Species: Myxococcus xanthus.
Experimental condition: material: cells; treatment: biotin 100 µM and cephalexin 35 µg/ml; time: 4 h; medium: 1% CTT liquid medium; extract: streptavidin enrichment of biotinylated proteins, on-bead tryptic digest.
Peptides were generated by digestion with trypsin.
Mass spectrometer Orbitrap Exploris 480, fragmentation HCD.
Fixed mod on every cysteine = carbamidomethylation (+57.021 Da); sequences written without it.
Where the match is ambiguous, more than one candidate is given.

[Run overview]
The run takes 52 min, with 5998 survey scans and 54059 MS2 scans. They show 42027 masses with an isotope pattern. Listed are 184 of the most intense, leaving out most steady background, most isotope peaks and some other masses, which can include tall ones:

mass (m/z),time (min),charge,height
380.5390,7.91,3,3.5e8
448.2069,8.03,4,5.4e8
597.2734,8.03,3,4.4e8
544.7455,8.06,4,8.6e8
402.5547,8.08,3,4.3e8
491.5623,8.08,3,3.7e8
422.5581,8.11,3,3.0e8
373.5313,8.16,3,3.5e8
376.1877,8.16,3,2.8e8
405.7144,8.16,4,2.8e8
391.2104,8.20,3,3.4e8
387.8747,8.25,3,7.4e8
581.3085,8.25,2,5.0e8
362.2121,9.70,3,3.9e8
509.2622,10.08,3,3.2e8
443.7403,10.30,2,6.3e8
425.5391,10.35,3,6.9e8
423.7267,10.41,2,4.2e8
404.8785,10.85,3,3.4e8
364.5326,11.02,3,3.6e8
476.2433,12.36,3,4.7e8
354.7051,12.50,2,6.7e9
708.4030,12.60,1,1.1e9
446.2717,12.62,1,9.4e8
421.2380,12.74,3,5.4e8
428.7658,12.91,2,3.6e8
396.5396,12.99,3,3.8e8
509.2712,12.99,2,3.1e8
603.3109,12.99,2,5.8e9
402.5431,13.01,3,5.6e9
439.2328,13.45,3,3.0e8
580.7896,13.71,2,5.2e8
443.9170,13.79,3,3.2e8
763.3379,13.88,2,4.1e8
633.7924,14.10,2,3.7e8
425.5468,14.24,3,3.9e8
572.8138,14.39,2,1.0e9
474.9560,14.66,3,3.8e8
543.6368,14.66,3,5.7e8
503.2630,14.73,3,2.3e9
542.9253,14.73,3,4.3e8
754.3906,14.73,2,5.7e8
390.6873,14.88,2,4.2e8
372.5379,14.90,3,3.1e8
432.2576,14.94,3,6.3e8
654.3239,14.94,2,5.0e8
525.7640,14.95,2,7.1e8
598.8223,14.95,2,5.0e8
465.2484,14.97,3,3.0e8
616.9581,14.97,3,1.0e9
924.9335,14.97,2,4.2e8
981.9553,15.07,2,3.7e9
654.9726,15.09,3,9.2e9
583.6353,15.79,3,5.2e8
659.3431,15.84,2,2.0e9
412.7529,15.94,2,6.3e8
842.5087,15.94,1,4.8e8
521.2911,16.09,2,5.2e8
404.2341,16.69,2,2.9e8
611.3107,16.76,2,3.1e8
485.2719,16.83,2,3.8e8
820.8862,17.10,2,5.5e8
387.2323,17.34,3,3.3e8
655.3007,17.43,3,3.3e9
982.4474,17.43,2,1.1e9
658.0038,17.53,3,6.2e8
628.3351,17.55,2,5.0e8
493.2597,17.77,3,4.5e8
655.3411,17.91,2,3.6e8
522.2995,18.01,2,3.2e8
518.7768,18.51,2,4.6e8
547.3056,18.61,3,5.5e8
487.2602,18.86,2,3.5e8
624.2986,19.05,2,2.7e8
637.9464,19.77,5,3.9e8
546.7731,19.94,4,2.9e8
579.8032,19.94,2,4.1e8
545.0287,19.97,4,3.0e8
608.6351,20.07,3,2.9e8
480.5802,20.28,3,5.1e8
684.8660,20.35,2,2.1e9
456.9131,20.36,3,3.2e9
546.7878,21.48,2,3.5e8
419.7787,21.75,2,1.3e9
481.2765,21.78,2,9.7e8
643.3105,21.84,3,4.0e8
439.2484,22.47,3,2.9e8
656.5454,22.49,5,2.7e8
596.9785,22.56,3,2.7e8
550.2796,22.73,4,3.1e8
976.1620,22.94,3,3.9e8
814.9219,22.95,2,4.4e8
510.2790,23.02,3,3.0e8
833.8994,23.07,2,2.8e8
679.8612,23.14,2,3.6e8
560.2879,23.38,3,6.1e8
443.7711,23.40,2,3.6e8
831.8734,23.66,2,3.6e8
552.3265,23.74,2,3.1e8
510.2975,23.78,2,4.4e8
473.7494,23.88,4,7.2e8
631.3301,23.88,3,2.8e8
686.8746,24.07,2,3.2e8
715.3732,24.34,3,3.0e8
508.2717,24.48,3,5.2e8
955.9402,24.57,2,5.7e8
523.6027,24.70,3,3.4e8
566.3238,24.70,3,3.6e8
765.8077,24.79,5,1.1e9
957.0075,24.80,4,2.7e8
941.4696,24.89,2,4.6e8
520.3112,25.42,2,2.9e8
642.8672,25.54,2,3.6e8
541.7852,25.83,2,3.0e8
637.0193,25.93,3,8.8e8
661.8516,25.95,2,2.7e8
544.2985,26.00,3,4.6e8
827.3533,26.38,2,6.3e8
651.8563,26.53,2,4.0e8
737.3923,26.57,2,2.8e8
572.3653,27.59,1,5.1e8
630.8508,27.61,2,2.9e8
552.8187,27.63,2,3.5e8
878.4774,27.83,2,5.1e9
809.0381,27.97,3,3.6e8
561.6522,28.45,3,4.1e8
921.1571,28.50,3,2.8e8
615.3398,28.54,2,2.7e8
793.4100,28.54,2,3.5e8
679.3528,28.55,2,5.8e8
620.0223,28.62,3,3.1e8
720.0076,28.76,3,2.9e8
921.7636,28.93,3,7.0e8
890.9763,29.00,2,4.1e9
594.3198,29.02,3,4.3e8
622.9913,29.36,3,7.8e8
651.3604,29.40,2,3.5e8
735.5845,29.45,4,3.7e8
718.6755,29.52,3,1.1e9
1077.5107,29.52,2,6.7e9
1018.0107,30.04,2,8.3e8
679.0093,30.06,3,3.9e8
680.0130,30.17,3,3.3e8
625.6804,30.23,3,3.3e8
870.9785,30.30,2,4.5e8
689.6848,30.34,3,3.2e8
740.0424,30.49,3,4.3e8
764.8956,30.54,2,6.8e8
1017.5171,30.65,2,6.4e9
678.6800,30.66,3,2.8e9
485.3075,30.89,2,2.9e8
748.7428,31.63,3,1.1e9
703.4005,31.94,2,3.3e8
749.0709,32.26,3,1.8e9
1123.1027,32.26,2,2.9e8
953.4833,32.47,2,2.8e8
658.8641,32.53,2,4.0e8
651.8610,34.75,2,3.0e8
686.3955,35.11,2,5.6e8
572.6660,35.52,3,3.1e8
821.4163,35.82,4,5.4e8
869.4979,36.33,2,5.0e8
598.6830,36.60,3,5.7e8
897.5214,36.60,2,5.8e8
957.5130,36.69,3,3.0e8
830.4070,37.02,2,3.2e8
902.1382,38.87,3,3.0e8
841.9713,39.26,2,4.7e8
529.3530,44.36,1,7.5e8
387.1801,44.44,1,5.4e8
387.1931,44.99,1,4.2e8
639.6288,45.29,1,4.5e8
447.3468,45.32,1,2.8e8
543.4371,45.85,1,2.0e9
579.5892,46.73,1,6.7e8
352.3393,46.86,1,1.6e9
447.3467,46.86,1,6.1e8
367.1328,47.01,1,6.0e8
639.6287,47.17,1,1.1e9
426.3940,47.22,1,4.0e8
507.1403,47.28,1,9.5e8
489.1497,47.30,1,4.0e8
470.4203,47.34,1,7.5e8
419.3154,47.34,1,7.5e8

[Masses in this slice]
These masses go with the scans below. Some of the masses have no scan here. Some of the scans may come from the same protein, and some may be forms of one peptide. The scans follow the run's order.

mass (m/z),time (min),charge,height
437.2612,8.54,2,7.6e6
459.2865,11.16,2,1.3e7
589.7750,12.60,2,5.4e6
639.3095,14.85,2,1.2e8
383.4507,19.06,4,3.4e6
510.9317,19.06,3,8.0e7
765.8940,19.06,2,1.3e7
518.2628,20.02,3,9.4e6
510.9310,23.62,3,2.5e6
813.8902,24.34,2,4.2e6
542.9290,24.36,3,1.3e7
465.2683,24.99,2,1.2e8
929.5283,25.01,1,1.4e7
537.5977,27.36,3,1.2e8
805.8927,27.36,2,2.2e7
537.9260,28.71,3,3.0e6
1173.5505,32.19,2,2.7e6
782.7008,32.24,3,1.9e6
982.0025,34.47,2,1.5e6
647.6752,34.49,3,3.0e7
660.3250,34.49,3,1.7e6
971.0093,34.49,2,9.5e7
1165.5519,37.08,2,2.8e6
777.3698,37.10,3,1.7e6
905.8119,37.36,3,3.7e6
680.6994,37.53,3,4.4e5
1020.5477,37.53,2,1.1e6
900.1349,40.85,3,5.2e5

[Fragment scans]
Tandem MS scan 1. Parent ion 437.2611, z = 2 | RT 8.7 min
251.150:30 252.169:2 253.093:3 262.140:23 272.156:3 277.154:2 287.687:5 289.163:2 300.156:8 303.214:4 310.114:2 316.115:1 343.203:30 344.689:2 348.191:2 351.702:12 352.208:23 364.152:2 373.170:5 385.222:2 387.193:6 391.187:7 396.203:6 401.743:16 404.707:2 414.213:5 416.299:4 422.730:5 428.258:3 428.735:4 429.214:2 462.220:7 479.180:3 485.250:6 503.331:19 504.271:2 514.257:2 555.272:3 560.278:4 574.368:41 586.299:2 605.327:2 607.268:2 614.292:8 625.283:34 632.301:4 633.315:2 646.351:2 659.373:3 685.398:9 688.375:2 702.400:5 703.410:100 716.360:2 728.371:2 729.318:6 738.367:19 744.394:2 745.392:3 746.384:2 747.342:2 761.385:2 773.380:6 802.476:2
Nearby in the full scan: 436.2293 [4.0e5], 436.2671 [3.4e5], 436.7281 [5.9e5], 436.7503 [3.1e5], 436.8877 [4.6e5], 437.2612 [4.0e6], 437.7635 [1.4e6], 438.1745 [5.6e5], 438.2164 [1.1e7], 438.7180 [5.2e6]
Putative peptide: AVEASLKR
Reliability: confident, 99%
Also possible: none in contention
Source protein: Oxidoreductase, aldo/keto reductase family (MXAN_7043, Q1CWR7)
Peak assignments: y(2) 303.214 | y(3) 416.299 | y(4) 503.331 | y(4)(2+) 252.169 | y(5) 574.368 | y(5)(2+) 287.687 | y(6) 703.410 | y(6)(2+) 352.208 | y(7) 802.476 | y(7)(2+) 401.743 | b(3) 300.156 | y(6)-H2O 685.398 | y(6)-H2O(2+) 343.203 | prec-H2O(2+) 428.258
Likely interfering peptide: HIYAEDK (2+, m/z 438.22): b(2) 251.150 | y(2) 262.140 | b(3) 414.213 | y(4) 462.220 | b(4) 485.250 | b(5) 614.292 | y(5) 625.283 | b(6) 729.318 | y(6) 738.367

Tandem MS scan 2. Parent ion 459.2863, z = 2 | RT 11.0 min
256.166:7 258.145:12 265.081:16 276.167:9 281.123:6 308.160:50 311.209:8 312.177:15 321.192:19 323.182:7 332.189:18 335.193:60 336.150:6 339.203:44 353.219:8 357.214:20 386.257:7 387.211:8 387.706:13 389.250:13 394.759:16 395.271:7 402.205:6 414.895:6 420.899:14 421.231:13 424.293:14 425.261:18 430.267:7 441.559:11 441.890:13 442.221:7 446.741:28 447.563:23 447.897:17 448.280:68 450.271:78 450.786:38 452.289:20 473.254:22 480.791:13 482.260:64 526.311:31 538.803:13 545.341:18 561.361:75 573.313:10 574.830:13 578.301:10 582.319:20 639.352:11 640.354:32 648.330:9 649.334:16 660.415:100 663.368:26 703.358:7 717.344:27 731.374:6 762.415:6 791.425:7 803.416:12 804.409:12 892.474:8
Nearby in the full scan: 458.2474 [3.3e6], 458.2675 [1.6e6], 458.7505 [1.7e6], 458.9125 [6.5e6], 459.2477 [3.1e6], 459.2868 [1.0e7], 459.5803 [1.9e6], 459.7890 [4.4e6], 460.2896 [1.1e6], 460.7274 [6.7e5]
Putative peptide: EKVILSTK
Reliability: confident, 99%
Also possible: none in contention
Source protein: Oxidoreductase, aldo/keto reductase family (MXAN_7043, Q1CWR7)
Peak assignments: y(3) 335.193 | y(4) 448.280 | y(5) 561.361 | b(2) 258.145 | b(3) 357.214 | y(4)-H2O 430.267 | y(7)-NH3(2+) 386.257 | b(3)-H2O 339.203 | b(4)-H2O 452.289
Likely interfering peptide: NPSIATQHTLHR (3+, m/z 458.91): y(2) 312.177 | y(3) 425.261 | y(4) 526.311 | y(5) 663.368 | y(6) 791.425 | y(7) 892.474

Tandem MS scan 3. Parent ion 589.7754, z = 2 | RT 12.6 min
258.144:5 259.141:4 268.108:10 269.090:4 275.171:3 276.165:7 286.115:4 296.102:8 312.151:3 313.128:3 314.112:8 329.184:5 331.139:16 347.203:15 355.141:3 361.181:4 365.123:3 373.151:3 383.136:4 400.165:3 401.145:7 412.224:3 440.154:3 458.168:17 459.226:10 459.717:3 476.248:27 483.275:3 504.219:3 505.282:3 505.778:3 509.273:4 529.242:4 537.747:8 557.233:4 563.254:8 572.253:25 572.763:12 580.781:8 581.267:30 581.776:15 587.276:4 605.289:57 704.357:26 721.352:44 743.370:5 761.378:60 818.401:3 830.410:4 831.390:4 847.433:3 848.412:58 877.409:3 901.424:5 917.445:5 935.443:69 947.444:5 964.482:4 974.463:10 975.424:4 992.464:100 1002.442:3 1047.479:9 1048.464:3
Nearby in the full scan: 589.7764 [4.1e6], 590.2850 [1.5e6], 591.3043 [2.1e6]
Putative peptide: WGSSGVEEATR
Reliability: confident, 99%
Also possible: none in contention
Source protein: Oxidoreductase, aldo/keto reductase family (MXAN_7043, Q1CWR7)
Peak assignments: y(2) 276.165 | y(3) 347.203 | y(4) 476.248 | y(5) 605.289 | y(6) 704.357 | y(7) 761.378 | y(8) 848.412 | y(9) 935.443 | y(10) 992.464 | b(3) 331.139 | y(2)-NH3 259.141 | y(5)-H2O 587.276 | y(7)-H2O 743.370 | y(8)-NH3 831.390 | y(10)-H2O 974.463 | b(3)-H2O 313.128 | b(4)-H2O 400.165 | prec-NH3(2+) 581.267

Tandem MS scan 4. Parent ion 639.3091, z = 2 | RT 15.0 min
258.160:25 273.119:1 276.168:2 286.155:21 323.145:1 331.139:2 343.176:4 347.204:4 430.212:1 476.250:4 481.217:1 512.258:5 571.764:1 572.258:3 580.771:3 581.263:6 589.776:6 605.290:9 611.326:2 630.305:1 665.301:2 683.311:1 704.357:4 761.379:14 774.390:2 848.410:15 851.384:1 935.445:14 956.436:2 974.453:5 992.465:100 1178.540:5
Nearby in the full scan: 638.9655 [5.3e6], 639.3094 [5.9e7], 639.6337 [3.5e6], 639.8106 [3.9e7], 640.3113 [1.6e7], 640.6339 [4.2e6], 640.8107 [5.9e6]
Relative to scan 3, the neutral mass is about 99.07 Da heavier. Recurring here: scan 3's y(3), y(4), y(5), y(6), y(7), y(8), y(9) and y(10). Shifted by that mass: that scan's b(3) to 430.212 (b(4) here).
Putative peptide: VWGSSGVEEATR
Reliability: confident, 99%
Also possible: none in contention
Source protein: Oxidoreductase, aldo/keto reductase family (MXAN_7043, Q1CWR7)
Peak assignments: y(2) 276.168 | y(3) 347.204 | y(4) 476.250 | y(5) 605.290 | y(6) 704.357 | y(7) 761.379 | y(8) 848.410 | y(9) 935.445 | y(10) 992.465 | y(11) 1178.540 | y(11)(2+) 589.776 | b(2) 286.155 | b(3) 343.176 | b(4) 430.212 | y(10)-H2O 974.453 | y(11)-H2O(2+) 580.771 | y(11)-NH3(2+) 581.263 | a(2) 258.160 | prec-H2O(2+) 630.305 | int(WGS) 331.139

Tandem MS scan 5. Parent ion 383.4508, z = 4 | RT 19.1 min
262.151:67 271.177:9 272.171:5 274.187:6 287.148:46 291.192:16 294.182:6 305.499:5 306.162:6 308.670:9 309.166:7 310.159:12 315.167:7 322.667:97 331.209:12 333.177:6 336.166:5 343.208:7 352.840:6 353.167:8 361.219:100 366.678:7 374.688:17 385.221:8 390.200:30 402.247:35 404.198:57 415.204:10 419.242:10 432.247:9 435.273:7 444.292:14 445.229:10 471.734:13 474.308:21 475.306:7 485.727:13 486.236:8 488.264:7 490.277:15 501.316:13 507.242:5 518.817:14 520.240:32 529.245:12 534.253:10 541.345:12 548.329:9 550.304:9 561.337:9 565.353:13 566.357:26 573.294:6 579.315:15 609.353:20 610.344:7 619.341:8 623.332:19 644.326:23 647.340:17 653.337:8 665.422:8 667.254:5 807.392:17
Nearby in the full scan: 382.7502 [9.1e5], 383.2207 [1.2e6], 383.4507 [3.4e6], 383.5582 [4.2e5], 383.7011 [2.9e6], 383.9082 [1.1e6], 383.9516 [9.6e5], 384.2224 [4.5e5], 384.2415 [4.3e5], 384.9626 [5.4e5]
Putative peptide: HVAHQAYYSLVSR
Reliability: confident, 99%
Also possible: none in contention
Source protein: Oxidoreductase, aldo/keto reductase family (MXAN_7043, Q1CWR7)
Peak assignments: y(2) 262.151 | y(3) 361.219 | y(4) 474.308 | y(5) 561.337 | b(4) 445.229 | b(5) 573.294 | b(5)(2+) 287.148 | b(6) 644.326 | b(6)(2+) 322.667 | b(7) 807.392 | b(7)(2+) 404.198 | b(8)(2+) 485.727 | b(9)(2+) 529.245 | b(9)(3+) 353.167 | y(3)-H2O 343.208 | b(9)-H2O(2+) 520.240

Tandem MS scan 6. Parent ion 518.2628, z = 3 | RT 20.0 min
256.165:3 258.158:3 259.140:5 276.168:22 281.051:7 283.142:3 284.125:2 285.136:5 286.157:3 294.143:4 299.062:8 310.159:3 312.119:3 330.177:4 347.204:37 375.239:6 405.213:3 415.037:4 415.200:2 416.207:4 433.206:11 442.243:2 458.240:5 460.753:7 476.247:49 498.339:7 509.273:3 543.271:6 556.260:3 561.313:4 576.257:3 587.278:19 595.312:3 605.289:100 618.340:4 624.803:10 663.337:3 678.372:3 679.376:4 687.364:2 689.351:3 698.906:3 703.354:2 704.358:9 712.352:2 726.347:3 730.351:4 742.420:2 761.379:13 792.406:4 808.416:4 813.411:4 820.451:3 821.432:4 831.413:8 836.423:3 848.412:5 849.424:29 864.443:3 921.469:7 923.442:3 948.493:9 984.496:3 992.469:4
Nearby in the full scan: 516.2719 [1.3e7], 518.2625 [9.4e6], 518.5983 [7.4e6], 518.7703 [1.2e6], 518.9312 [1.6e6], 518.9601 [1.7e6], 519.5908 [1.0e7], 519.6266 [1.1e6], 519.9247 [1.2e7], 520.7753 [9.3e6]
Compared with scan 4, the neutral mass is about 275.16 Da heavier. Recurring here: scan 4's y(3), y(4), y(5), y(6), y(7), y(8) and y(10). Moved by the same mass: that scan's b(2) to 561.313 (b(4) here), b(3) to 618.340 (b(5) here).
Putative peptide: FKVWGSSGVEEATR
Reliability: confident, 99%
Also possible: none in contention
Source protein: Oxidoreductase, aldo/keto reductase family (MXAN_7043, Q1CWR7)
Peak assignments: y(3) 347.204 | y(4) 476.247 | y(5) 605.289 | y(6) 704.358 | y(7) 761.379 | y(8) 848.412 | y(10) 992.469 | y(13)(2+) 703.354 | b(2) 276.168 | b(3) 375.239 | b(4) 561.313 | b(5) 618.340 | b(7) 792.406 | b(8) 849.424 | b(9) 948.493 | y(3)-NH3 330.177 | y(4)-H2O 458.240 | y(5)-H2O 587.278 | y(5)-H2O(2+) 294.143 | b(2)-H2O 258.158 | b(6)-H2O 687.364 | b(8)-H2O 831.413 | b(8)-H2O(2+) 416.207 | a(8) 821.432 | int(VW) 286.157

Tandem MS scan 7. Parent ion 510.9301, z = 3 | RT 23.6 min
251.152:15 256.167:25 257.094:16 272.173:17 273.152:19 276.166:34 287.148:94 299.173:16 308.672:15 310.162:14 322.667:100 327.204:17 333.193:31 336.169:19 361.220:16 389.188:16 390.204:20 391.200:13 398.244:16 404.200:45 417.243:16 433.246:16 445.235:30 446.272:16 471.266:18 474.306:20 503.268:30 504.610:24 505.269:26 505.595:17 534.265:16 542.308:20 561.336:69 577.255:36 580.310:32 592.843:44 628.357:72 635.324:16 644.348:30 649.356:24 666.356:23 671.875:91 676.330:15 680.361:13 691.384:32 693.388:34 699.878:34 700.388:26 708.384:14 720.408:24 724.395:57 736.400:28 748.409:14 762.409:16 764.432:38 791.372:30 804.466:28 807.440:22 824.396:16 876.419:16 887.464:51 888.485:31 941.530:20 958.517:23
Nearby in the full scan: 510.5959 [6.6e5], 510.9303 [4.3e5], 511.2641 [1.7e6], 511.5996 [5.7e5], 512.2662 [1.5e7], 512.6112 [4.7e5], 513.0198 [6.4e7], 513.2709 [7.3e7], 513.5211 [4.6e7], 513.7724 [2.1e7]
Same neutral mass as scan 5, at another charge, but 5 min later. Recurring here: scan 5's b(4), b(5)(2+), b(6)(2+), b(7)(2+), y(3), y(4) and y(5).
Putative peptide: HVAHQAYYSLVSR
Reliability: confident, 99%
Also possible: none in contention
Source protein: Oxidoreductase, aldo/keto reductase family (MXAN_7043, Q1CWR7)
Peak assignments: y(3) 361.220 | y(4) 474.306 | y(5) 561.336 | y(6) 724.395 | y(7) 887.464 | b(4) 445.235 | b(5)(2+) 287.148 | b(6)(2+) 322.667 | b(7)(2+) 404.200 | b(11)(2+) 635.324

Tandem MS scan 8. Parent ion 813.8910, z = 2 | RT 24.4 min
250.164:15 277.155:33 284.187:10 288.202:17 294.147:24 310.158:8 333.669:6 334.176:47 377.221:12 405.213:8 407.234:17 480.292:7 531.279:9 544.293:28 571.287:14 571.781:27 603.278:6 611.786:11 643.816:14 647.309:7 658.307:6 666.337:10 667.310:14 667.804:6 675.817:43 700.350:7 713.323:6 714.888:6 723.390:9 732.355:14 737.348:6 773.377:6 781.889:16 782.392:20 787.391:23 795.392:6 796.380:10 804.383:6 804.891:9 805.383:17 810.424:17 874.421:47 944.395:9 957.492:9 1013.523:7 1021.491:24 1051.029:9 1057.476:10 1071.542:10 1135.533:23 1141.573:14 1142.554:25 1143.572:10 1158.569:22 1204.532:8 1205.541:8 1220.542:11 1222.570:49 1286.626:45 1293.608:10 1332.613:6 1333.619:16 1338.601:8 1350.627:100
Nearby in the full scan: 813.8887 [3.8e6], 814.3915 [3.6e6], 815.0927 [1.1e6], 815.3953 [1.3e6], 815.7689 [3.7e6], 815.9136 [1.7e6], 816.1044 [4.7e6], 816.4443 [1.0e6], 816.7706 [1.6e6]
Putative peptide: YIGASNFSGWHLM[Oxidation]K
Reliability: confident, 99%
Also possible: none in contention
Source protein: Oxidoreductase, aldo/keto reductase family (MXAN_7043, Q1CWR7)
Peak assignments: y(2) 294.147 | y(3) 407.234 | y(4) 544.293 | y(6) 787.391 | y(7) 874.421 | y(8) 1021.491 | y(9) 1135.533 | y(10) 1222.570 | y(10)(2+) 611.786 | y(11) 1293.608 | y(11)(2+) 647.309 | y(12) 1350.627 | y(12)(2+) 675.817 | y(13)(2+) 732.355 | b(2) 277.155 | b(3) 334.176 | b(4) 405.213 | b(11) 1220.542 | b(12) 1333.619 | b(12)(2+) 667.310 | y(4)-CH4SO 480.292 | y(6)-CH4SO 723.390 | y(7)-CH4SO 810.424 | y(8)-CH4SO 957.492 | y(9)-CH4SO 1071.542 | y(10)-CH4SO 1158.569 | y(10)-NH3 1205.541 | y(10)-NH3(2+) 603.278 | y(12)-CH4SO 1286.626 | y(12)-H2O 1332.613 | y(12)-CH4SO(2+) 643.816 | b(12)-H2O(2+) 658.307 | a(4) 377.221 | prec-CH4SO(2+) 781.889 | prec-H2O(2+) 804.891 | prec-NH3(2+) 805.383 | prec-CH4SO(2+) isotope 782.392

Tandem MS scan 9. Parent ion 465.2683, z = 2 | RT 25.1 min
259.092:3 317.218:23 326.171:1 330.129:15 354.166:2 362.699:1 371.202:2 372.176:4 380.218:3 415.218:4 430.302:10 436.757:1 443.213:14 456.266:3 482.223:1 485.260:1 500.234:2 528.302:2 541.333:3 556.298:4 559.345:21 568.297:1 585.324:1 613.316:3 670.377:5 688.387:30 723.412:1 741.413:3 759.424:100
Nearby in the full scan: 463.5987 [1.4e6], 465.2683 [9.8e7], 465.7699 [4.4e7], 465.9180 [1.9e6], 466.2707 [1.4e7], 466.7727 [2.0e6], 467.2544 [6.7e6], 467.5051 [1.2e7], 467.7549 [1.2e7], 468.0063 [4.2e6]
Putative peptide: GLAEEILGK
Reliability: confident, 99%
Also possible: none in contention
Source protein: Oxidoreductase, aldo/keto reductase family (MXAN_7043, Q1CWR7)
Peak assignments: y(3) 317.218 | y(4) 430.302 | y(5) 559.345 | y(6) 688.387 | y(7) 759.424 | y(7)(2+) 380.218 | y(8)(2+) 436.757 | b(5) 500.234 | b(6) 613.316 | y(5)-H2O 541.333 | y(6)-H2O 670.377 | y(7)-H2O 741.413 | b(5)-H2O 482.223 | a(6) 585.324 | prec-H2O(2+) 456.266 | int(EE) 259.092 | int(AEE) 330.129 | int(EEI-H2O) 354.166 | int(EEI) 372.176 | int(LAEE) 443.213 | int(EEIL) 485.260

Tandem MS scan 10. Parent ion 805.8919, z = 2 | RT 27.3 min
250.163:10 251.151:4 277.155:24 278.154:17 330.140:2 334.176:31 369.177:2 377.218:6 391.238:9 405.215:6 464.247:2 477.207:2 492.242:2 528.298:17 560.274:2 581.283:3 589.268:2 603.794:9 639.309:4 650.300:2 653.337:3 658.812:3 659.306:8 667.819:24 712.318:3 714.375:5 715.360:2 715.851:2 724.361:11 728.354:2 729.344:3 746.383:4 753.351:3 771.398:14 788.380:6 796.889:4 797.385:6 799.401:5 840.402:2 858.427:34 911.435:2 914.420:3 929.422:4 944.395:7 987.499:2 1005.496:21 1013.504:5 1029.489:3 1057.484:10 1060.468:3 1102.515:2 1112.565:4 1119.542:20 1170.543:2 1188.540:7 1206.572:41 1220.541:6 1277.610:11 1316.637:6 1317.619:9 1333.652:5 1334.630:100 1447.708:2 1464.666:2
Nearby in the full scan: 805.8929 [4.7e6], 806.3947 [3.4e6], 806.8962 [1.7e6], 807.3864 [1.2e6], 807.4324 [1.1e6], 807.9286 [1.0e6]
Compared with scan 8, this peptide measures about 16.00 Da lighter. Shared peaks include scan 8's b(2), b(3), b(4) and b(11). Moved by the same mass: that scan's y(2) to 278.154, y(3) to 391.238, y(4) to 528.298, y(6) to 771.398, y(7) to 858.427.
Putative peptide: YIGASNFSGWHLMK
Reliability: confident, 99%
Also possible: none in contention
Source protein: Oxidoreductase, aldo/keto reductase family (MXAN_7043, Q1CWR7)
Peak assignments: y(2) 278.154 | y(3) 391.238 | y(4) 528.298 | y(5) 714.375 | y(6) 771.398 | y(7) 858.427 | y(8) 1005.496 | y(9) 1119.542 | y(9)(2+) 560.274 | y(10) 1206.572 | y(10)(2+) 603.794 | y(11) 1277.610 | y(11)(2+) 639.309 | y(12) 1334.630 | y(12)(2+) 667.819 | y(13) 1447.708 | y(13)(2+) 724.361 | b(2) 277.155 | b(3) 334.176 | b(4) 405.215 | b(5) 492.242 | b(7) 753.351 | b(11) 1220.541 | b(13) 1464.666 | y(9)-NH3 1102.515 | y(12)-NH3(2+) 659.306 | y(13)-H2O(2+) 715.360 | y(13)-NH3(2+) 715.851 | b(12)-NH3(2+) 658.812 | a(4) 377.218 | a(5) 464.247 | prec-H2O(2+) 796.889 | prec-NH3(2+) 797.385 | int(HL) 251.151 | int(GASN) 330.140

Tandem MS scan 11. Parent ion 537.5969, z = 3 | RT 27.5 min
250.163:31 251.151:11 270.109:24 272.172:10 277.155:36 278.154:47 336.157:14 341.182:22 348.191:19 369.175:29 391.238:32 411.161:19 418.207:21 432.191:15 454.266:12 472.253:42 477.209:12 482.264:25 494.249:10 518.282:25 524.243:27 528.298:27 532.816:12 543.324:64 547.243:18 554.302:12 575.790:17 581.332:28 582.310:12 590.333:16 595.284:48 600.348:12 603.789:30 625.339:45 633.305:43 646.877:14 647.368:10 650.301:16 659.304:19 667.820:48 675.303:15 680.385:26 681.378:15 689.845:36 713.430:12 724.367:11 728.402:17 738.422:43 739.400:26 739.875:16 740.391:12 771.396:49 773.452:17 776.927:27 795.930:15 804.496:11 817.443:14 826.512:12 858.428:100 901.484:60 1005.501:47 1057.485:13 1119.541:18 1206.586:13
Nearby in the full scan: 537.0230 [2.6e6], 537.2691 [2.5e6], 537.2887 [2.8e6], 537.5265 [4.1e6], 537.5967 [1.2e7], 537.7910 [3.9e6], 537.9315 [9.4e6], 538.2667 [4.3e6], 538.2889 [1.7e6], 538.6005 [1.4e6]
The same neutral mass as scan 10, in a different charge state and at about the same time. The peaks in common include scan 10's y(6), y(7), y(8), y(9), y(10), y(10)(2+), y(12)(2+) and y(13)(2+).
Putative peptide: YIGASNFSGWHLMK
Reliability: confident, 99%
Also possible: none in contention
Source protein: Oxidoreductase, aldo/keto reductase family (MXAN_7043, Q1CWR7)
Peak assignments: y(2) 278.154 | y(3) 391.238 | y(4) 528.298 | y(6) 771.396 | y(7) 858.428 | y(8) 1005.501 | y(9) 1119.541 | y(10) 1206.586 | y(10)(2+) 603.789 | y(12)(2+) 667.820 | y(13)(2+) 724.367 | b(2) 277.155 | y(8)-H2O(2+) 494.249 | y(10)-NH3(2+) 595.284 | y(12)-NH3(2+) 659.304
Likely interfering peptide: SHADLAPYIDHTLLKPEAR (4+, m/z 537.54): b(4) 411.161 | y(4) 472.253 | b(5) 524.243 | y(5) 600.348 | y(6) 713.430 | y(7) 826.512

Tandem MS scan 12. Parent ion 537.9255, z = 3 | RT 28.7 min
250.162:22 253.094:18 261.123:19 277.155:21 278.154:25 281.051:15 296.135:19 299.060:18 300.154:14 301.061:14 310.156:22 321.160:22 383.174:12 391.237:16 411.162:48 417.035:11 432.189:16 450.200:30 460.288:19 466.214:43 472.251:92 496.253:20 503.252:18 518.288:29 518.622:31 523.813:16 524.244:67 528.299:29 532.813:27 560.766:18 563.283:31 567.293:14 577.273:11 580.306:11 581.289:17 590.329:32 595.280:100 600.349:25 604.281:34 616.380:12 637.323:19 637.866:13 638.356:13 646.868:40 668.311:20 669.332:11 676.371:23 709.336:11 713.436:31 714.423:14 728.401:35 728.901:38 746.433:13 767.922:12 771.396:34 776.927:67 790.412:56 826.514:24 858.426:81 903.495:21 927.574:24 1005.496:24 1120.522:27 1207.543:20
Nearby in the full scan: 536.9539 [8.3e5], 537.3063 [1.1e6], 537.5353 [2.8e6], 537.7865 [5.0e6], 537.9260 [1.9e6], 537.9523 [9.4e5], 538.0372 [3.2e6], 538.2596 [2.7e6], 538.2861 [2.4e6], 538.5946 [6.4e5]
Against scan 10, this peptide measures about 0.99 Da heavier. The peaks in common include scan 10's b(2), y(2), y(3), y(4), y(6), y(7) and y(8). Moved by the same mass, divided by the ion's charge: scan 10's y(9) to 1120.522, y(9)(2+) to 560.766, y(10)(2+) to 604.281, y(12)(2+) to 668.311.
Putative peptide: YIGASN[Deamidated]FSGWHLMK
Reliability: confident, 99%
Also possible: none in contention
Source protein: Oxidoreductase, aldo/keto reductase family (MXAN_7043, Q1CWR7)
Peak assignments: y(2) 278.154 | y(3) 391.237 | y(4) 528.299 | y(6) 771.396 | y(7) 858.426 | y(8) 1005.496 | y(8)(2+) 503.252 | y(9) 1120.522 | y(9)(2+) 560.766 | y(10)(2+) 604.281 | y(12)(2+) 668.311 | b(2) 277.155 | y(2)-NH3 261.123 | y(10)-H2O(2+) 595.280

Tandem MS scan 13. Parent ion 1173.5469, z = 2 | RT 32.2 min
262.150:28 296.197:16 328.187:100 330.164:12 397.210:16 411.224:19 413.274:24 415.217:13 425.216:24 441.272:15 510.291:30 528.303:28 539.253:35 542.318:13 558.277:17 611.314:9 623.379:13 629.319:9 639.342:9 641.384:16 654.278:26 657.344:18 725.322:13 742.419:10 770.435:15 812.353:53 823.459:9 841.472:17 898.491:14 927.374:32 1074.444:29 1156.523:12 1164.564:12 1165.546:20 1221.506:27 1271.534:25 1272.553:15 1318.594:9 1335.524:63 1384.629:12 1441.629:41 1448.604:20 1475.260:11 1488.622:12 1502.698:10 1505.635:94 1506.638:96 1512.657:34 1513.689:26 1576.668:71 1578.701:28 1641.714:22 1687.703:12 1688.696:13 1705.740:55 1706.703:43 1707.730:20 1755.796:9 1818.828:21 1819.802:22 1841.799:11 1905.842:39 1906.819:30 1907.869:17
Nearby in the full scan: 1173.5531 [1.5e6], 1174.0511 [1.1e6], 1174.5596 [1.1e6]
Putative peptide: LVDISLEAGLNM[Oxidation]FDSADNYSR
Reliability: confident, 99%
Also possible: none in contention
Source protein: Oxidoreductase, aldo/keto reductase family (MXAN_7043, Q1CWR7)
Peak assignments: y(2) 262.150 | y(3) 425.216 | y(4) 539.253 | y(5) 654.278 | y(6) 725.322 | y(7) 812.353 | y(8) 927.374 | y(9) 1074.444 | y(10) 1221.506 | y(11) 1335.524 | y(12) 1448.604 | y(13) 1505.635 | y(14) 1576.668 | y(15) 1705.740 | y(16) 1818.828 | y(17) 1905.842 | b(3) 328.187 | b(4) 441.272 | b(5) 528.303 | b(6) 641.384 | b(7) 770.435 | b(8) 841.472 | b(9) 898.491 | y(11)-CH4SO 1271.534 | y(13)-CH4SO 1441.629 | y(13)-NH3 1488.622 | y(15)-CH4SO 1641.714 | y(15)-H2O 1687.703 | y(15)-NH3 1688.696 | b(5)-H2O 510.291 | b(6)-H2O 623.379 | b(8)-H2O 823.459 | a(4) 413.274 | prec-H2O(2+) 1164.564 | int(SLE) 330.164 | int(VDIS) 415.217 | y(13) isotope 1506.638

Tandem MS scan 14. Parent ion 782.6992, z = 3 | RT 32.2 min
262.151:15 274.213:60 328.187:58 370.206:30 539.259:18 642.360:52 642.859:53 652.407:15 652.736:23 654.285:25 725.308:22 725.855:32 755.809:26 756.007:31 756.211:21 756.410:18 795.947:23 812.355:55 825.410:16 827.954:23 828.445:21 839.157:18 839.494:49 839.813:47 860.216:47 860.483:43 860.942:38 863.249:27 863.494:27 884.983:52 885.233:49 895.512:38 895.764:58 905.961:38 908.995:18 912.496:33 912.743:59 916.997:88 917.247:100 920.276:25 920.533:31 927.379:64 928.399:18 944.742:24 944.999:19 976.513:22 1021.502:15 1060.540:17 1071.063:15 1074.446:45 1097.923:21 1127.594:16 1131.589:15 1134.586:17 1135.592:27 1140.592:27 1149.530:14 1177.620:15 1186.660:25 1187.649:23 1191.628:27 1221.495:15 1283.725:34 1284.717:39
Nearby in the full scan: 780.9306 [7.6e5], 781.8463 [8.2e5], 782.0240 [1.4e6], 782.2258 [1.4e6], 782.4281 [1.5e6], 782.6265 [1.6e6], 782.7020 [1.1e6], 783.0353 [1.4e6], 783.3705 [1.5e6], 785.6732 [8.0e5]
Same neutral mass as scan 13, at another charge and at about the same time. The peaks in common include that scan's b(3), y(2), y(4), y(5), y(7), y(8), y(9) and y(10).
Putative peptide: LVDISLEAGLNM[Oxidation]FDSADNYSR
Reliability: probable, 90%
Also possible: none in contention
Source protein: Oxidoreductase, aldo/keto reductase family (MXAN_7043, Q1CWR7)
Peak assignments: y(2) 262.151 | y(4) 539.259 | y(5) 654.285 | y(7) 812.355 | y(8) 927.379 | y(9) 1074.446 | y(10) 1221.495 | b(3) 328.187

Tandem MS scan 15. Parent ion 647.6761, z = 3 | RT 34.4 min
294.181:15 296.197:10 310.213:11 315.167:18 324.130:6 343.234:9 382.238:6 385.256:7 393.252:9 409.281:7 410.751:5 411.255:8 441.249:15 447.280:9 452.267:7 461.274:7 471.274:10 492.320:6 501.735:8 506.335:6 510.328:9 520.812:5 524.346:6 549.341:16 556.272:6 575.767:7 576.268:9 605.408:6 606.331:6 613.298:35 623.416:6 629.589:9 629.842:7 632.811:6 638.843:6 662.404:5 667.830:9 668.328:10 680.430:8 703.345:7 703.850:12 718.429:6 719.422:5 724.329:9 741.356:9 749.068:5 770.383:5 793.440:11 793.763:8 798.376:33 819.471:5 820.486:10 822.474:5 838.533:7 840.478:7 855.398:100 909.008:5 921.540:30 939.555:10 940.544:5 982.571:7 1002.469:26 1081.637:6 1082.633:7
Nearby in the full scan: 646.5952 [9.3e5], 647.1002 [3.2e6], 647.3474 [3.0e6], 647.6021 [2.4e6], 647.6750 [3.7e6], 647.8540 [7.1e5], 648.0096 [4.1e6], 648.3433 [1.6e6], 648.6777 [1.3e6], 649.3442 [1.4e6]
Putative peptide: VPVLTLGTGTFGGQGDFFK
Reliability: confident, 99%
Also possible: none in contention
Source protein: Oxidoreductase, aldo/keto reductase family (MXAN_7043, Q1CWR7)
Peak assignments: y(2) 294.181 | y(3) 441.249 | y(4) 556.272 | y(5) 613.298 | y(6) 741.356 | y(7) 798.376 | y(8) 855.398 | y(9) 1002.469 | y(9)(2+) 501.735 | b(3) 296.197 | b(4) 409.281 | b(5) 510.328 | b(6) 623.416 | b(7) 680.430 | b(10) 939.555 | y(6)-NH3 724.329 | b(5)-H2O 492.320 | b(6)-H2O 605.408 | b(9)-H2O 820.486 | b(10)-H2O 921.540 | int(PVL) 310.213 | int(PVLTL) 524.346
Likely interfering peptide: AHDYALVHQDIAAVVEASRPVPVK (4+, m/z 647.10): b(3) 324.130 | y(3) 343.234 | b(7) 770.383 | y(9) 982.571 | y(10) 1081.637

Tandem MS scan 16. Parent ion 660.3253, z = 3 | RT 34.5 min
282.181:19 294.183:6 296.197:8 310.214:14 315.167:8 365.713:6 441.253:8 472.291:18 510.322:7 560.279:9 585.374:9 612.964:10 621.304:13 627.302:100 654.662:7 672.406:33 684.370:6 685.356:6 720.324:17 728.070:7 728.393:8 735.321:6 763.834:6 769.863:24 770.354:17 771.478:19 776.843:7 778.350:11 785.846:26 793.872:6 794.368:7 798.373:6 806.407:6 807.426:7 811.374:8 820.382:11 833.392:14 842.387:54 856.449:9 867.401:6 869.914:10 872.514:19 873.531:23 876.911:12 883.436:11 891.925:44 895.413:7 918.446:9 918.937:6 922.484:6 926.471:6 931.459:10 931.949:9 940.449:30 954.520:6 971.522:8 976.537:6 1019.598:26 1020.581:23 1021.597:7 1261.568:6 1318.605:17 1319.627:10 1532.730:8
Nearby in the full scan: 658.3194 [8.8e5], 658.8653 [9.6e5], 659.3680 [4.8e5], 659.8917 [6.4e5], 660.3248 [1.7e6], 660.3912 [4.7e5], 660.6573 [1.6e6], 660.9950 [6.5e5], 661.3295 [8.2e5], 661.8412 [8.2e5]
Putative peptide: unknown

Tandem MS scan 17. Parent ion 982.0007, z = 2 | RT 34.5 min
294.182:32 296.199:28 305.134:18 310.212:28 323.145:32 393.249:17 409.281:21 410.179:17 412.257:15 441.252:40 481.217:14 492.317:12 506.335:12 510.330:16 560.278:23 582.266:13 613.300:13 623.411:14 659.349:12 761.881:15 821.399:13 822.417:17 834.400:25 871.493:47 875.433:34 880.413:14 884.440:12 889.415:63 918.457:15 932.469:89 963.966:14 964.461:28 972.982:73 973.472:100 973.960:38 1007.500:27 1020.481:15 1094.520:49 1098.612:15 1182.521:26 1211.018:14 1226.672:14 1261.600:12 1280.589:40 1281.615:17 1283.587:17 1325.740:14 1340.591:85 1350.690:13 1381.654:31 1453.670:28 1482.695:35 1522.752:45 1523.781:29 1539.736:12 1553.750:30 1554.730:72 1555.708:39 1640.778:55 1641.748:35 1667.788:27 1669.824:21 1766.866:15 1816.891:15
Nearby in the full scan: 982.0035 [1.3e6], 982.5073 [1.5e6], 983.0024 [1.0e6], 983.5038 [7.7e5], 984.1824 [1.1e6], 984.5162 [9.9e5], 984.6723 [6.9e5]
Putative peptide: no peptide assigned

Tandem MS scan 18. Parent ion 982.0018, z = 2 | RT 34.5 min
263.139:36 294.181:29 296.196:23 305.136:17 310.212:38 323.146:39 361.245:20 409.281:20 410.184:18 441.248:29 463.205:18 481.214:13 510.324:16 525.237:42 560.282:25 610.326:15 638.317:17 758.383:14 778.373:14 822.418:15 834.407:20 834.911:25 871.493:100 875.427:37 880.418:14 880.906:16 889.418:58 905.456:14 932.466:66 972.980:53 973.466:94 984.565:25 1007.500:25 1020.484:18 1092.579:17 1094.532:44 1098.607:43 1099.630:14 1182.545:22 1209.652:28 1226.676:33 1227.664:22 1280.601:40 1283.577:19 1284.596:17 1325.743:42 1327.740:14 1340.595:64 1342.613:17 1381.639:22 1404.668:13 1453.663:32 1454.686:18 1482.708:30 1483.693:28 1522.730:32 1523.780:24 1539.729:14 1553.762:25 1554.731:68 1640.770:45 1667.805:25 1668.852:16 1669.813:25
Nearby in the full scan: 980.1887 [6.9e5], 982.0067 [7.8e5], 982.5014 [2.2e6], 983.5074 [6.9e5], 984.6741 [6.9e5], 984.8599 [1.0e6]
Putative peptide: VPVLTLGTGTFGGQGDFFK and a sodium ion in place of a proton (+21.982 Da), position not fixed by the fragments
Reliability: possible, 40%
Also possible: none in contention
Source protein: Oxidoreductase, aldo/keto reductase family (MXAN_7043, Q1CWR7), if the peptide is right
Peak assignments: y(2) 294.181 | y(3) 441.248 | y(12) 1283.577 | y(13) 1340.595 | y(14) 1453.663 | y(15) 1554.731 | y(16) 1667.805 | y(16)(2+) 834.407 | y(18)(2+) 932.466 | b(3) 296.196 | b(4) 409.281 | b(5) 510.324 | b(16) 1522.730 | b(17) 1669.813 | y(17)-NH3(2+) 875.427 | prec-H2O(2+) 972.980 | int(PVL) 310.212 | y(16)(2+) isotope 834.911

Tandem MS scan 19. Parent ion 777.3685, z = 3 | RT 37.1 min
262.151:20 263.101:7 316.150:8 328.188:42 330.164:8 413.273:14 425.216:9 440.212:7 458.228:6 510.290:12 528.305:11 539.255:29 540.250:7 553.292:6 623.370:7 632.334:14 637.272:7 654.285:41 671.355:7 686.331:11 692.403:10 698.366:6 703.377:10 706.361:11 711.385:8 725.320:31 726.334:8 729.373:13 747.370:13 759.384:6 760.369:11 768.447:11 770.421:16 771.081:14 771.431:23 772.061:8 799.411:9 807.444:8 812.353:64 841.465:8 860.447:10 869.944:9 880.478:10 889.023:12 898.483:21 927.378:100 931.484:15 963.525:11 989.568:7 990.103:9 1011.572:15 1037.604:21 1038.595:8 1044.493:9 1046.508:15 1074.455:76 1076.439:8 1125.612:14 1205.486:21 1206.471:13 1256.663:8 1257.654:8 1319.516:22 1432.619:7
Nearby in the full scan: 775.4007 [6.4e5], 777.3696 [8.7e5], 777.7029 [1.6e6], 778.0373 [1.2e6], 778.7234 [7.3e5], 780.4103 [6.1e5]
Compared with scan 14, the neutral mass is about 15.99 Da lighter. Recurring here: scan 14's b(3), y(2), y(4), y(5), y(7), y(8) and y(9). Shifted by that mass: that scan's y(10) to 1205.486.
Putative peptide: LVDISLEAGLNMFDSADNYSR
Reliability: confident, 99%
Also possible: none in contention
Source protein: Oxidoreductase, aldo/keto reductase family (MXAN_7043, Q1CWR7)
Peak assignments: y(2) 262.151 | y(3) 425.216 | y(4) 539.255 | y(5) 654.285 | y(6) 725.320 | y(7) 812.353 | y(8) 927.378 | y(9) 1074.455 | y(10) 1205.486 | y(11) 1319.516 | y(12) 1432.619 | b(3) 328.188 | b(5) 528.305 | b(7) 770.421 | b(8) 841.465 | b(9) 898.483 | b(10) 1011.572 | b(11) 1125.612 | b(12) 1256.663 | b(5)-H2O 510.290 | b(6)-H2O 623.370 | b(9)-H2O 880.478 | int(FD) 263.101 | int(DIS) 316.150 | int(SLE) 330.164

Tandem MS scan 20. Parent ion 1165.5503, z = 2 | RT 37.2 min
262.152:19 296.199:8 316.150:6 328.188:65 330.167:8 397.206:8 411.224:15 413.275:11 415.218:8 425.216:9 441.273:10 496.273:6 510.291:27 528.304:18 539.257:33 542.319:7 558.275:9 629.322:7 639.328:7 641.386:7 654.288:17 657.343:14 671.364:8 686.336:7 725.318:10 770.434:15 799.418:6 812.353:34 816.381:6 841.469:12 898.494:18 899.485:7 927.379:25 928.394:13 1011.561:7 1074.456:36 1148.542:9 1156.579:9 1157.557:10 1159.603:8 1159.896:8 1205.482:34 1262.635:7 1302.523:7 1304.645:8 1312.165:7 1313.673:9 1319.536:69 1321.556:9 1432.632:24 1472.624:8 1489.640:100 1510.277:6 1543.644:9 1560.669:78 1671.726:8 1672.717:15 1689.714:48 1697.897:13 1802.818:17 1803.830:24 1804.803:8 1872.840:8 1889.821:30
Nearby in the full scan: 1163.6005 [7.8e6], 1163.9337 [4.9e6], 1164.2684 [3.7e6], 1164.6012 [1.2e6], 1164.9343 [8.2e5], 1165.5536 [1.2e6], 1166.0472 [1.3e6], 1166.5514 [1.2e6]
Same neutral mass as scan 19, at another charge and at about the same time. Recurring here: that scan's y(5), y(6), y(7), y(8), y(9), y(10), y(11) and y(12).
Putative peptide: LVDISLEAGLNMFDSADNYSR
Reliability: confident, 99%
Also possible: none in contention
Source protein: Oxidoreductase, aldo/keto reductase family (MXAN_7043, Q1CWR7)
Peak assignments: y(2) 262.152 | y(3) 425.216 | y(4) 539.257 | y(5) 654.288 | y(6) 725.318 | y(7) 812.353 | y(8) 927.379 | y(9) 1074.456 | y(10) 1205.482 | y(11) 1319.536 | y(12) 1432.632 | y(13) 1489.640 | y(14) 1560.669 | y(15) 1689.714 | y(16) 1802.818 | y(17) 1889.821 | b(3) 328.188 | b(4) 441.273 | b(5) 528.304 | b(6) 641.386 | b(7) 770.434 | b(8) 841.469 | b(9) 898.494 | b(10) 1011.561 | y(11)-NH3 1302.523 | y(13)-NH3 1472.624 | y(14)-NH3 1543.644 | y(15)-H2O 1671.726 | y(15)-NH3 1672.717 | y(17)-NH3 1872.840 | b(5)-H2O 510.291 | a(4) 413.275 | int(DIS) 316.150 | int(SLE) 330.167 | int(VDIS) 415.218 | y(16) isotope 1803.830

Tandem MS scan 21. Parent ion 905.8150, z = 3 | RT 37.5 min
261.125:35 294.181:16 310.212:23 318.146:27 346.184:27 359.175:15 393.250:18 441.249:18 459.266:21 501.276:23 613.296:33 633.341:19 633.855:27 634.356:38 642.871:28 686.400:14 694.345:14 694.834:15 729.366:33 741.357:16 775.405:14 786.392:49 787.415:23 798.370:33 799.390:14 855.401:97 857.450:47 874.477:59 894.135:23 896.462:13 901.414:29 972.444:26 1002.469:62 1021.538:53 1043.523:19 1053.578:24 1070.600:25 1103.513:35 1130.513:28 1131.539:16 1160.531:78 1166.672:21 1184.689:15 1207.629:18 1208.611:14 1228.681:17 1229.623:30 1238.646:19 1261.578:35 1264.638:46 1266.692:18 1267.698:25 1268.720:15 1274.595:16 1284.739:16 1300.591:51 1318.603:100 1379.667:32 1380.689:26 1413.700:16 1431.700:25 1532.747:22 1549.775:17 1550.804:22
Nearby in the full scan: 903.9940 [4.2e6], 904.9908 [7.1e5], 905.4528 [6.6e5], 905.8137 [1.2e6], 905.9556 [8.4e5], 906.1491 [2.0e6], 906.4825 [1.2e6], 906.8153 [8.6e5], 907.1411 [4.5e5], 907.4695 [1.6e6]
Relative to scan 15, this peptide measures about 774.42 Da heavier. The peaks in common include scan 15's y(2), y(3), y(5), y(6), y(7), y(8) and y(9). Shifted by that mass: that scan's b(3) to 1070.600 (b(11) here), b(5) to 1284.739 (b(13) here).
Putative peptide: QLGGSGFKVPVLTLGTGTFGGQGDFFK
Reliability: probable, 90%
Also possible: none in contention
Source protein: Oxidoreductase, aldo/keto reductase family (MXAN_7043, Q1CWR7)
Peak assignments: y(2) 294.181 | y(3) 441.249 | y(5) 613.296 | y(6) 741.357 | y(7) 798.370 | y(8) 855.401 | y(9) 1002.469 | y(10) 1103.513 | y(11) 1160.531 | y(12) 1261.578 | y(13) 1318.603 | y(14) 1431.700 | y(15) 1532.747 | b(8) 775.405 | b(9) 874.477 | b(11) 1070.600 | b(13) 1284.739 | b(13)(2+) 642.871 | y(13)-H2O 1300.591 | b(9)-NH3 857.450 | b(11)-NH3 1053.578 | b(12)-NH3 1166.672 | b(13)-NH3 1267.698 | b(13)-H2O(2+) 633.855 | b(13)-NH3(2+) 634.356 | int(PVL) 310.212
Likely interfering peptide: M[Oxidation]LGLDGWFSTNILGNR (2+, m/z 905.45): b(2) 261.125 | b(3) 318.146 | y(3) 346.184 | y(4) 459.266 | y(9) 1021.538 | y(10) 1207.629 | y(11) 1264.638 | y(12) 1379.667 | y(14) 1549.775

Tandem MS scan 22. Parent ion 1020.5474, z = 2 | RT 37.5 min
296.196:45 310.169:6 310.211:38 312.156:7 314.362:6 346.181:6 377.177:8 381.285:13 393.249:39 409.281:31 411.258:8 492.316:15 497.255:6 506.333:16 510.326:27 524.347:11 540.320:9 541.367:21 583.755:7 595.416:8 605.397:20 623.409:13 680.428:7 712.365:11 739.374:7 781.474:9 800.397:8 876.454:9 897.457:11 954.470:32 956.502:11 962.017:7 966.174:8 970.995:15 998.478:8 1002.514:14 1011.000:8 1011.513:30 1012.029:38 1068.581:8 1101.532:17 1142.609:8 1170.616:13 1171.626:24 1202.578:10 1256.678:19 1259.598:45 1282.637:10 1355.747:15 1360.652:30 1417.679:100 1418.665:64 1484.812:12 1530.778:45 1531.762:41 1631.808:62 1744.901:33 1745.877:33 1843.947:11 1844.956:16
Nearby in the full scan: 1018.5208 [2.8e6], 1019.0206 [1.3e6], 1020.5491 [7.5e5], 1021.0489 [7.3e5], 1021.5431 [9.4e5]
Compared with scan 15, the neutral mass is about 99.07 Da heavier. The peaks in common include scan 15's b(3), b(4), b(5), b(6) and b(7). Shifted by that mass: scan 15's y(2) to 393.249 (y(3) here), y(3) to 540.320 (y(4) here), y(5) to 712.365 (y(6) here), y(7) to 897.457 (y(8) here), y(8) to 954.470 (y(9) here).
Putative peptide: VPVLTLGTGTFGGQGDFFKV
Reliability: confident, 99%
Also possible: none in contention
Source protein: Oxidoreductase, aldo/keto reductase family (MXAN_7043, Q1CWR7)
Peak assignments: y(3) 393.249 | y(4) 540.320 | y(6) 712.365 | y(8) 897.457 | y(9) 954.470 | y(10) 1101.532 | y(11) 1202.578 | y(12) 1259.598 | y(13) 1360.652 | y(14) 1417.679 | y(15) 1530.778 | y(16) 1631.808 | y(17) 1744.901 | y(18) 1843.947 | y(19)(2+) 970.995 | b(3) 296.196 | b(4) 409.281 | b(5) 510.326 | b(6) 623.409 | b(7) 680.428 | b(8) 781.474 | b(19)(2+) 962.017 | b(5)-H2O 492.316 | b(6)-H2O 605.397 | a(4) 381.285 | a(6) 595.416 | prec-NH3(2+) 1012.029 | int(PVL) 310.211 | int(PVLT) 411.258 | int(PVLTL) 524.347 | y(18) isotope 1844.956

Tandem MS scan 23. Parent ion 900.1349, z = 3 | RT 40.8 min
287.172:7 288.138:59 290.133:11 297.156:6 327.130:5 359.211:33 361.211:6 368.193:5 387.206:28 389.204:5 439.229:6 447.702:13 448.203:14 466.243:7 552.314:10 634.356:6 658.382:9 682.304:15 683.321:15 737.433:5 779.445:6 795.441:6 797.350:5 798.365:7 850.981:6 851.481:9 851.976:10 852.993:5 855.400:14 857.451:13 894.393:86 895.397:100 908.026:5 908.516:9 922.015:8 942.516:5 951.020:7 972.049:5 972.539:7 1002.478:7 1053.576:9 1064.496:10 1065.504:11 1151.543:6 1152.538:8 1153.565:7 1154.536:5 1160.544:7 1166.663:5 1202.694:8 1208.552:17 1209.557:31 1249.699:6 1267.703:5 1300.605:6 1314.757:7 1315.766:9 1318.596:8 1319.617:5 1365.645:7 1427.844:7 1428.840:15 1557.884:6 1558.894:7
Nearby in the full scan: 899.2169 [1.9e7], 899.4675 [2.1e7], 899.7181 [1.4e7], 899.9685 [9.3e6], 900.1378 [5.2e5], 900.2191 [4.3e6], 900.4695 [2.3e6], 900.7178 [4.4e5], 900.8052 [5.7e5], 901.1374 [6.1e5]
Against scan 21, this peptide measures about 17.04 Da lighter. Recurring here: that scan's y(7), y(8), y(9), y(11) and y(13). Shifted by that mass, divided by the ion's charge: scan 21's b(9) to 857.451, b(11) to 1053.576, b(13) to 1267.703, b(13)(2+) to 634.356.
Putative peptide: [Gln->pyro-Glu]-QLGGSGFKVPVLTLGTGTFGGQGDFFK
Reliability: probable, 90%
Also possible: none in contention
Source protein: Oxidoreductase, aldo/keto reductase family (MXAN_7043, Q1CWR7)
Peak assignments: y(7) 798.365 | y(8) 855.400 | y(9) 1002.478 | y(11) 1160.544 | y(13) 1318.596 | b(9) 857.451 | b(11) 1053.576 | b(12) 1166.663 | b(13) 1267.703 | b(13)(2+) 634.356 | b(20)(2+) 951.020 | y(13)-H2O 1300.605 | b(13)-H2O 1249.699 | b(20)-NH3(2+) 942.516
Likely interfering peptide: VGMVPAGAAALIAAGHTVLIETNAGVGSGIPDSEYQR (4+, m/z 898.97): b(3) 288.138 | b(4) 387.206 | y(3) 466.243 | y(7) 894.393 | y(9) 1064.496 | y(11) 1208.552

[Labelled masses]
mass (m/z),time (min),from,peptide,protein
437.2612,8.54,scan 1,AVEASLKR,"Oxidoreductase, aldo/keto reductase family (Q1CWR7)"
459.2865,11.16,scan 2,EKVILSTK,"Oxidoreductase, aldo/keto reductase family (Q1CWR7)"
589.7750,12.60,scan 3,WGSSGVEEATR,"Oxidoreductase, aldo/keto reductase family (Q1CWR7)"
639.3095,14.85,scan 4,VWGSSGVEEATR,"Oxidoreductase, aldo/keto reductase family (Q1CWR7)"
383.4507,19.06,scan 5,HVAHQAYYSLVSR,"Oxidoreductase, aldo/keto reductase family (Q1CWR7)"
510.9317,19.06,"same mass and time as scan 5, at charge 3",HVAHQAYYSLVSR,"Oxidoreductase, aldo/keto reductase family (Q1CWR7)"
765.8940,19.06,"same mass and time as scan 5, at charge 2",HVAHQAYYSLVSR,"Oxidoreductase, aldo/keto reductase family (Q1CWR7)"
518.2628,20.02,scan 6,FKVWGSSGVEEATR,"Oxidoreductase, aldo/keto reductase family (Q1CWR7)"
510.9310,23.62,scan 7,HVAHQAYYSLVSR,"Oxidoreductase, aldo/keto reductase family (Q1CWR7)"
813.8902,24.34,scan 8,YIGASNFSGWHLM[Oxidation]K,"Oxidoreductase, aldo/keto reductase family (Q1CWR7)"
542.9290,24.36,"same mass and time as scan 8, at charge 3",YIGASNFSGWHLM[Oxidation]K,"Oxidoreductase, aldo/keto reductase family (Q1CWR7)"
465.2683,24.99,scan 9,GLAEEILGK,"Oxidoreductase, aldo/keto reductase family (Q1CWR7)"
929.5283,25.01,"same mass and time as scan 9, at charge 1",GLAEEILGK,"Oxidoreductase, aldo/keto reductase family (Q1CWR7)"
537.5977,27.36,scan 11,YIGASNFSGWHLMK,"Oxidoreductase, aldo/keto reductase family (Q1CWR7)"
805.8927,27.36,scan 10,YIGASNFSGWHLMK,"Oxidoreductase, aldo/keto reductase family (Q1CWR7)"
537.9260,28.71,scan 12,YIGASN[Deamidated]FSGWHLMK,"Oxidoreductase, aldo/keto reductase family (Q1CWR7)"
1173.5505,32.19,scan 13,LVDISLEAGLNM[Oxidation]FDSADNYSR,"Oxidoreductase, aldo/keto reductase family (Q1CWR7)"
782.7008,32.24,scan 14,LVDISLEAGLNM[Oxidation]FDSADNYSR,"Oxidoreductase, aldo/keto reductase family (Q1CWR7)"
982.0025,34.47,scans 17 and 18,"VPVLTLGTGTFGGQGDFFK, carrying a sodium ion in place of a proton (+21.982 Da) at an undetermined site (only a guess)","Oxidoreductase, aldo/keto reductase family (Q1CWR7), if the peptide is right"
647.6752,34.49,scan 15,VPVLTLGTGTFGGQGDFFK,"Oxidoreductase, aldo/keto reductase family (Q1CWR7)"
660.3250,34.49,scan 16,not assigned,-
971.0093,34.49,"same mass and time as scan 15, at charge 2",VPVLTLGTGTFGGQGDFFK,"Oxidoreductase, aldo/keto reductase family (Q1CWR7)"
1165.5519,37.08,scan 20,LVDISLEAGLNMFDSADNYSR,"Oxidoreductase, aldo/keto reductase family (Q1CWR7)"
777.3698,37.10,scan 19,LVDISLEAGLNMFDSADNYSR,"Oxidoreductase, aldo/keto reductase family (Q1CWR7)"
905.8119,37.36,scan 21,QLGGSGFKVPVLTLGTGTFGGQGDFFK,"Oxidoreductase, aldo/keto reductase family (Q1CWR7)"
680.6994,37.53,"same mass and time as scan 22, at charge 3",VPVLTLGTGTFGGQGDFFKV,"Oxidoreductase, aldo/keto reductase family (Q1CWR7)"
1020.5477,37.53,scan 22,VPVLTLGTGTFGGQGDFFKV,"Oxidoreductase, aldo/keto reductase family (Q1CWR7)"
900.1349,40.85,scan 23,[Gln->pyro-Glu]-QLGGSGFKVPVLTLGTGTFGGQGDFFK,"Oxidoreductase, aldo/keto reductase family (Q1CWR7)"

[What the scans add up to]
- Scans 1, 2, 3, 4, 5, 6, 7, 8, 9, 10, 11, 12, 13, 14, 15, 19, 20, 21, 22 and 23: 12 peptides of Oxidoreductase, aldo/keto reductase family (MXAN_7043, Q1CWR7). These scans cover residues 7-75, 82-89, 111-118, 156-169 and 182-194 of its 348 residues. Scan 18 may belong here too.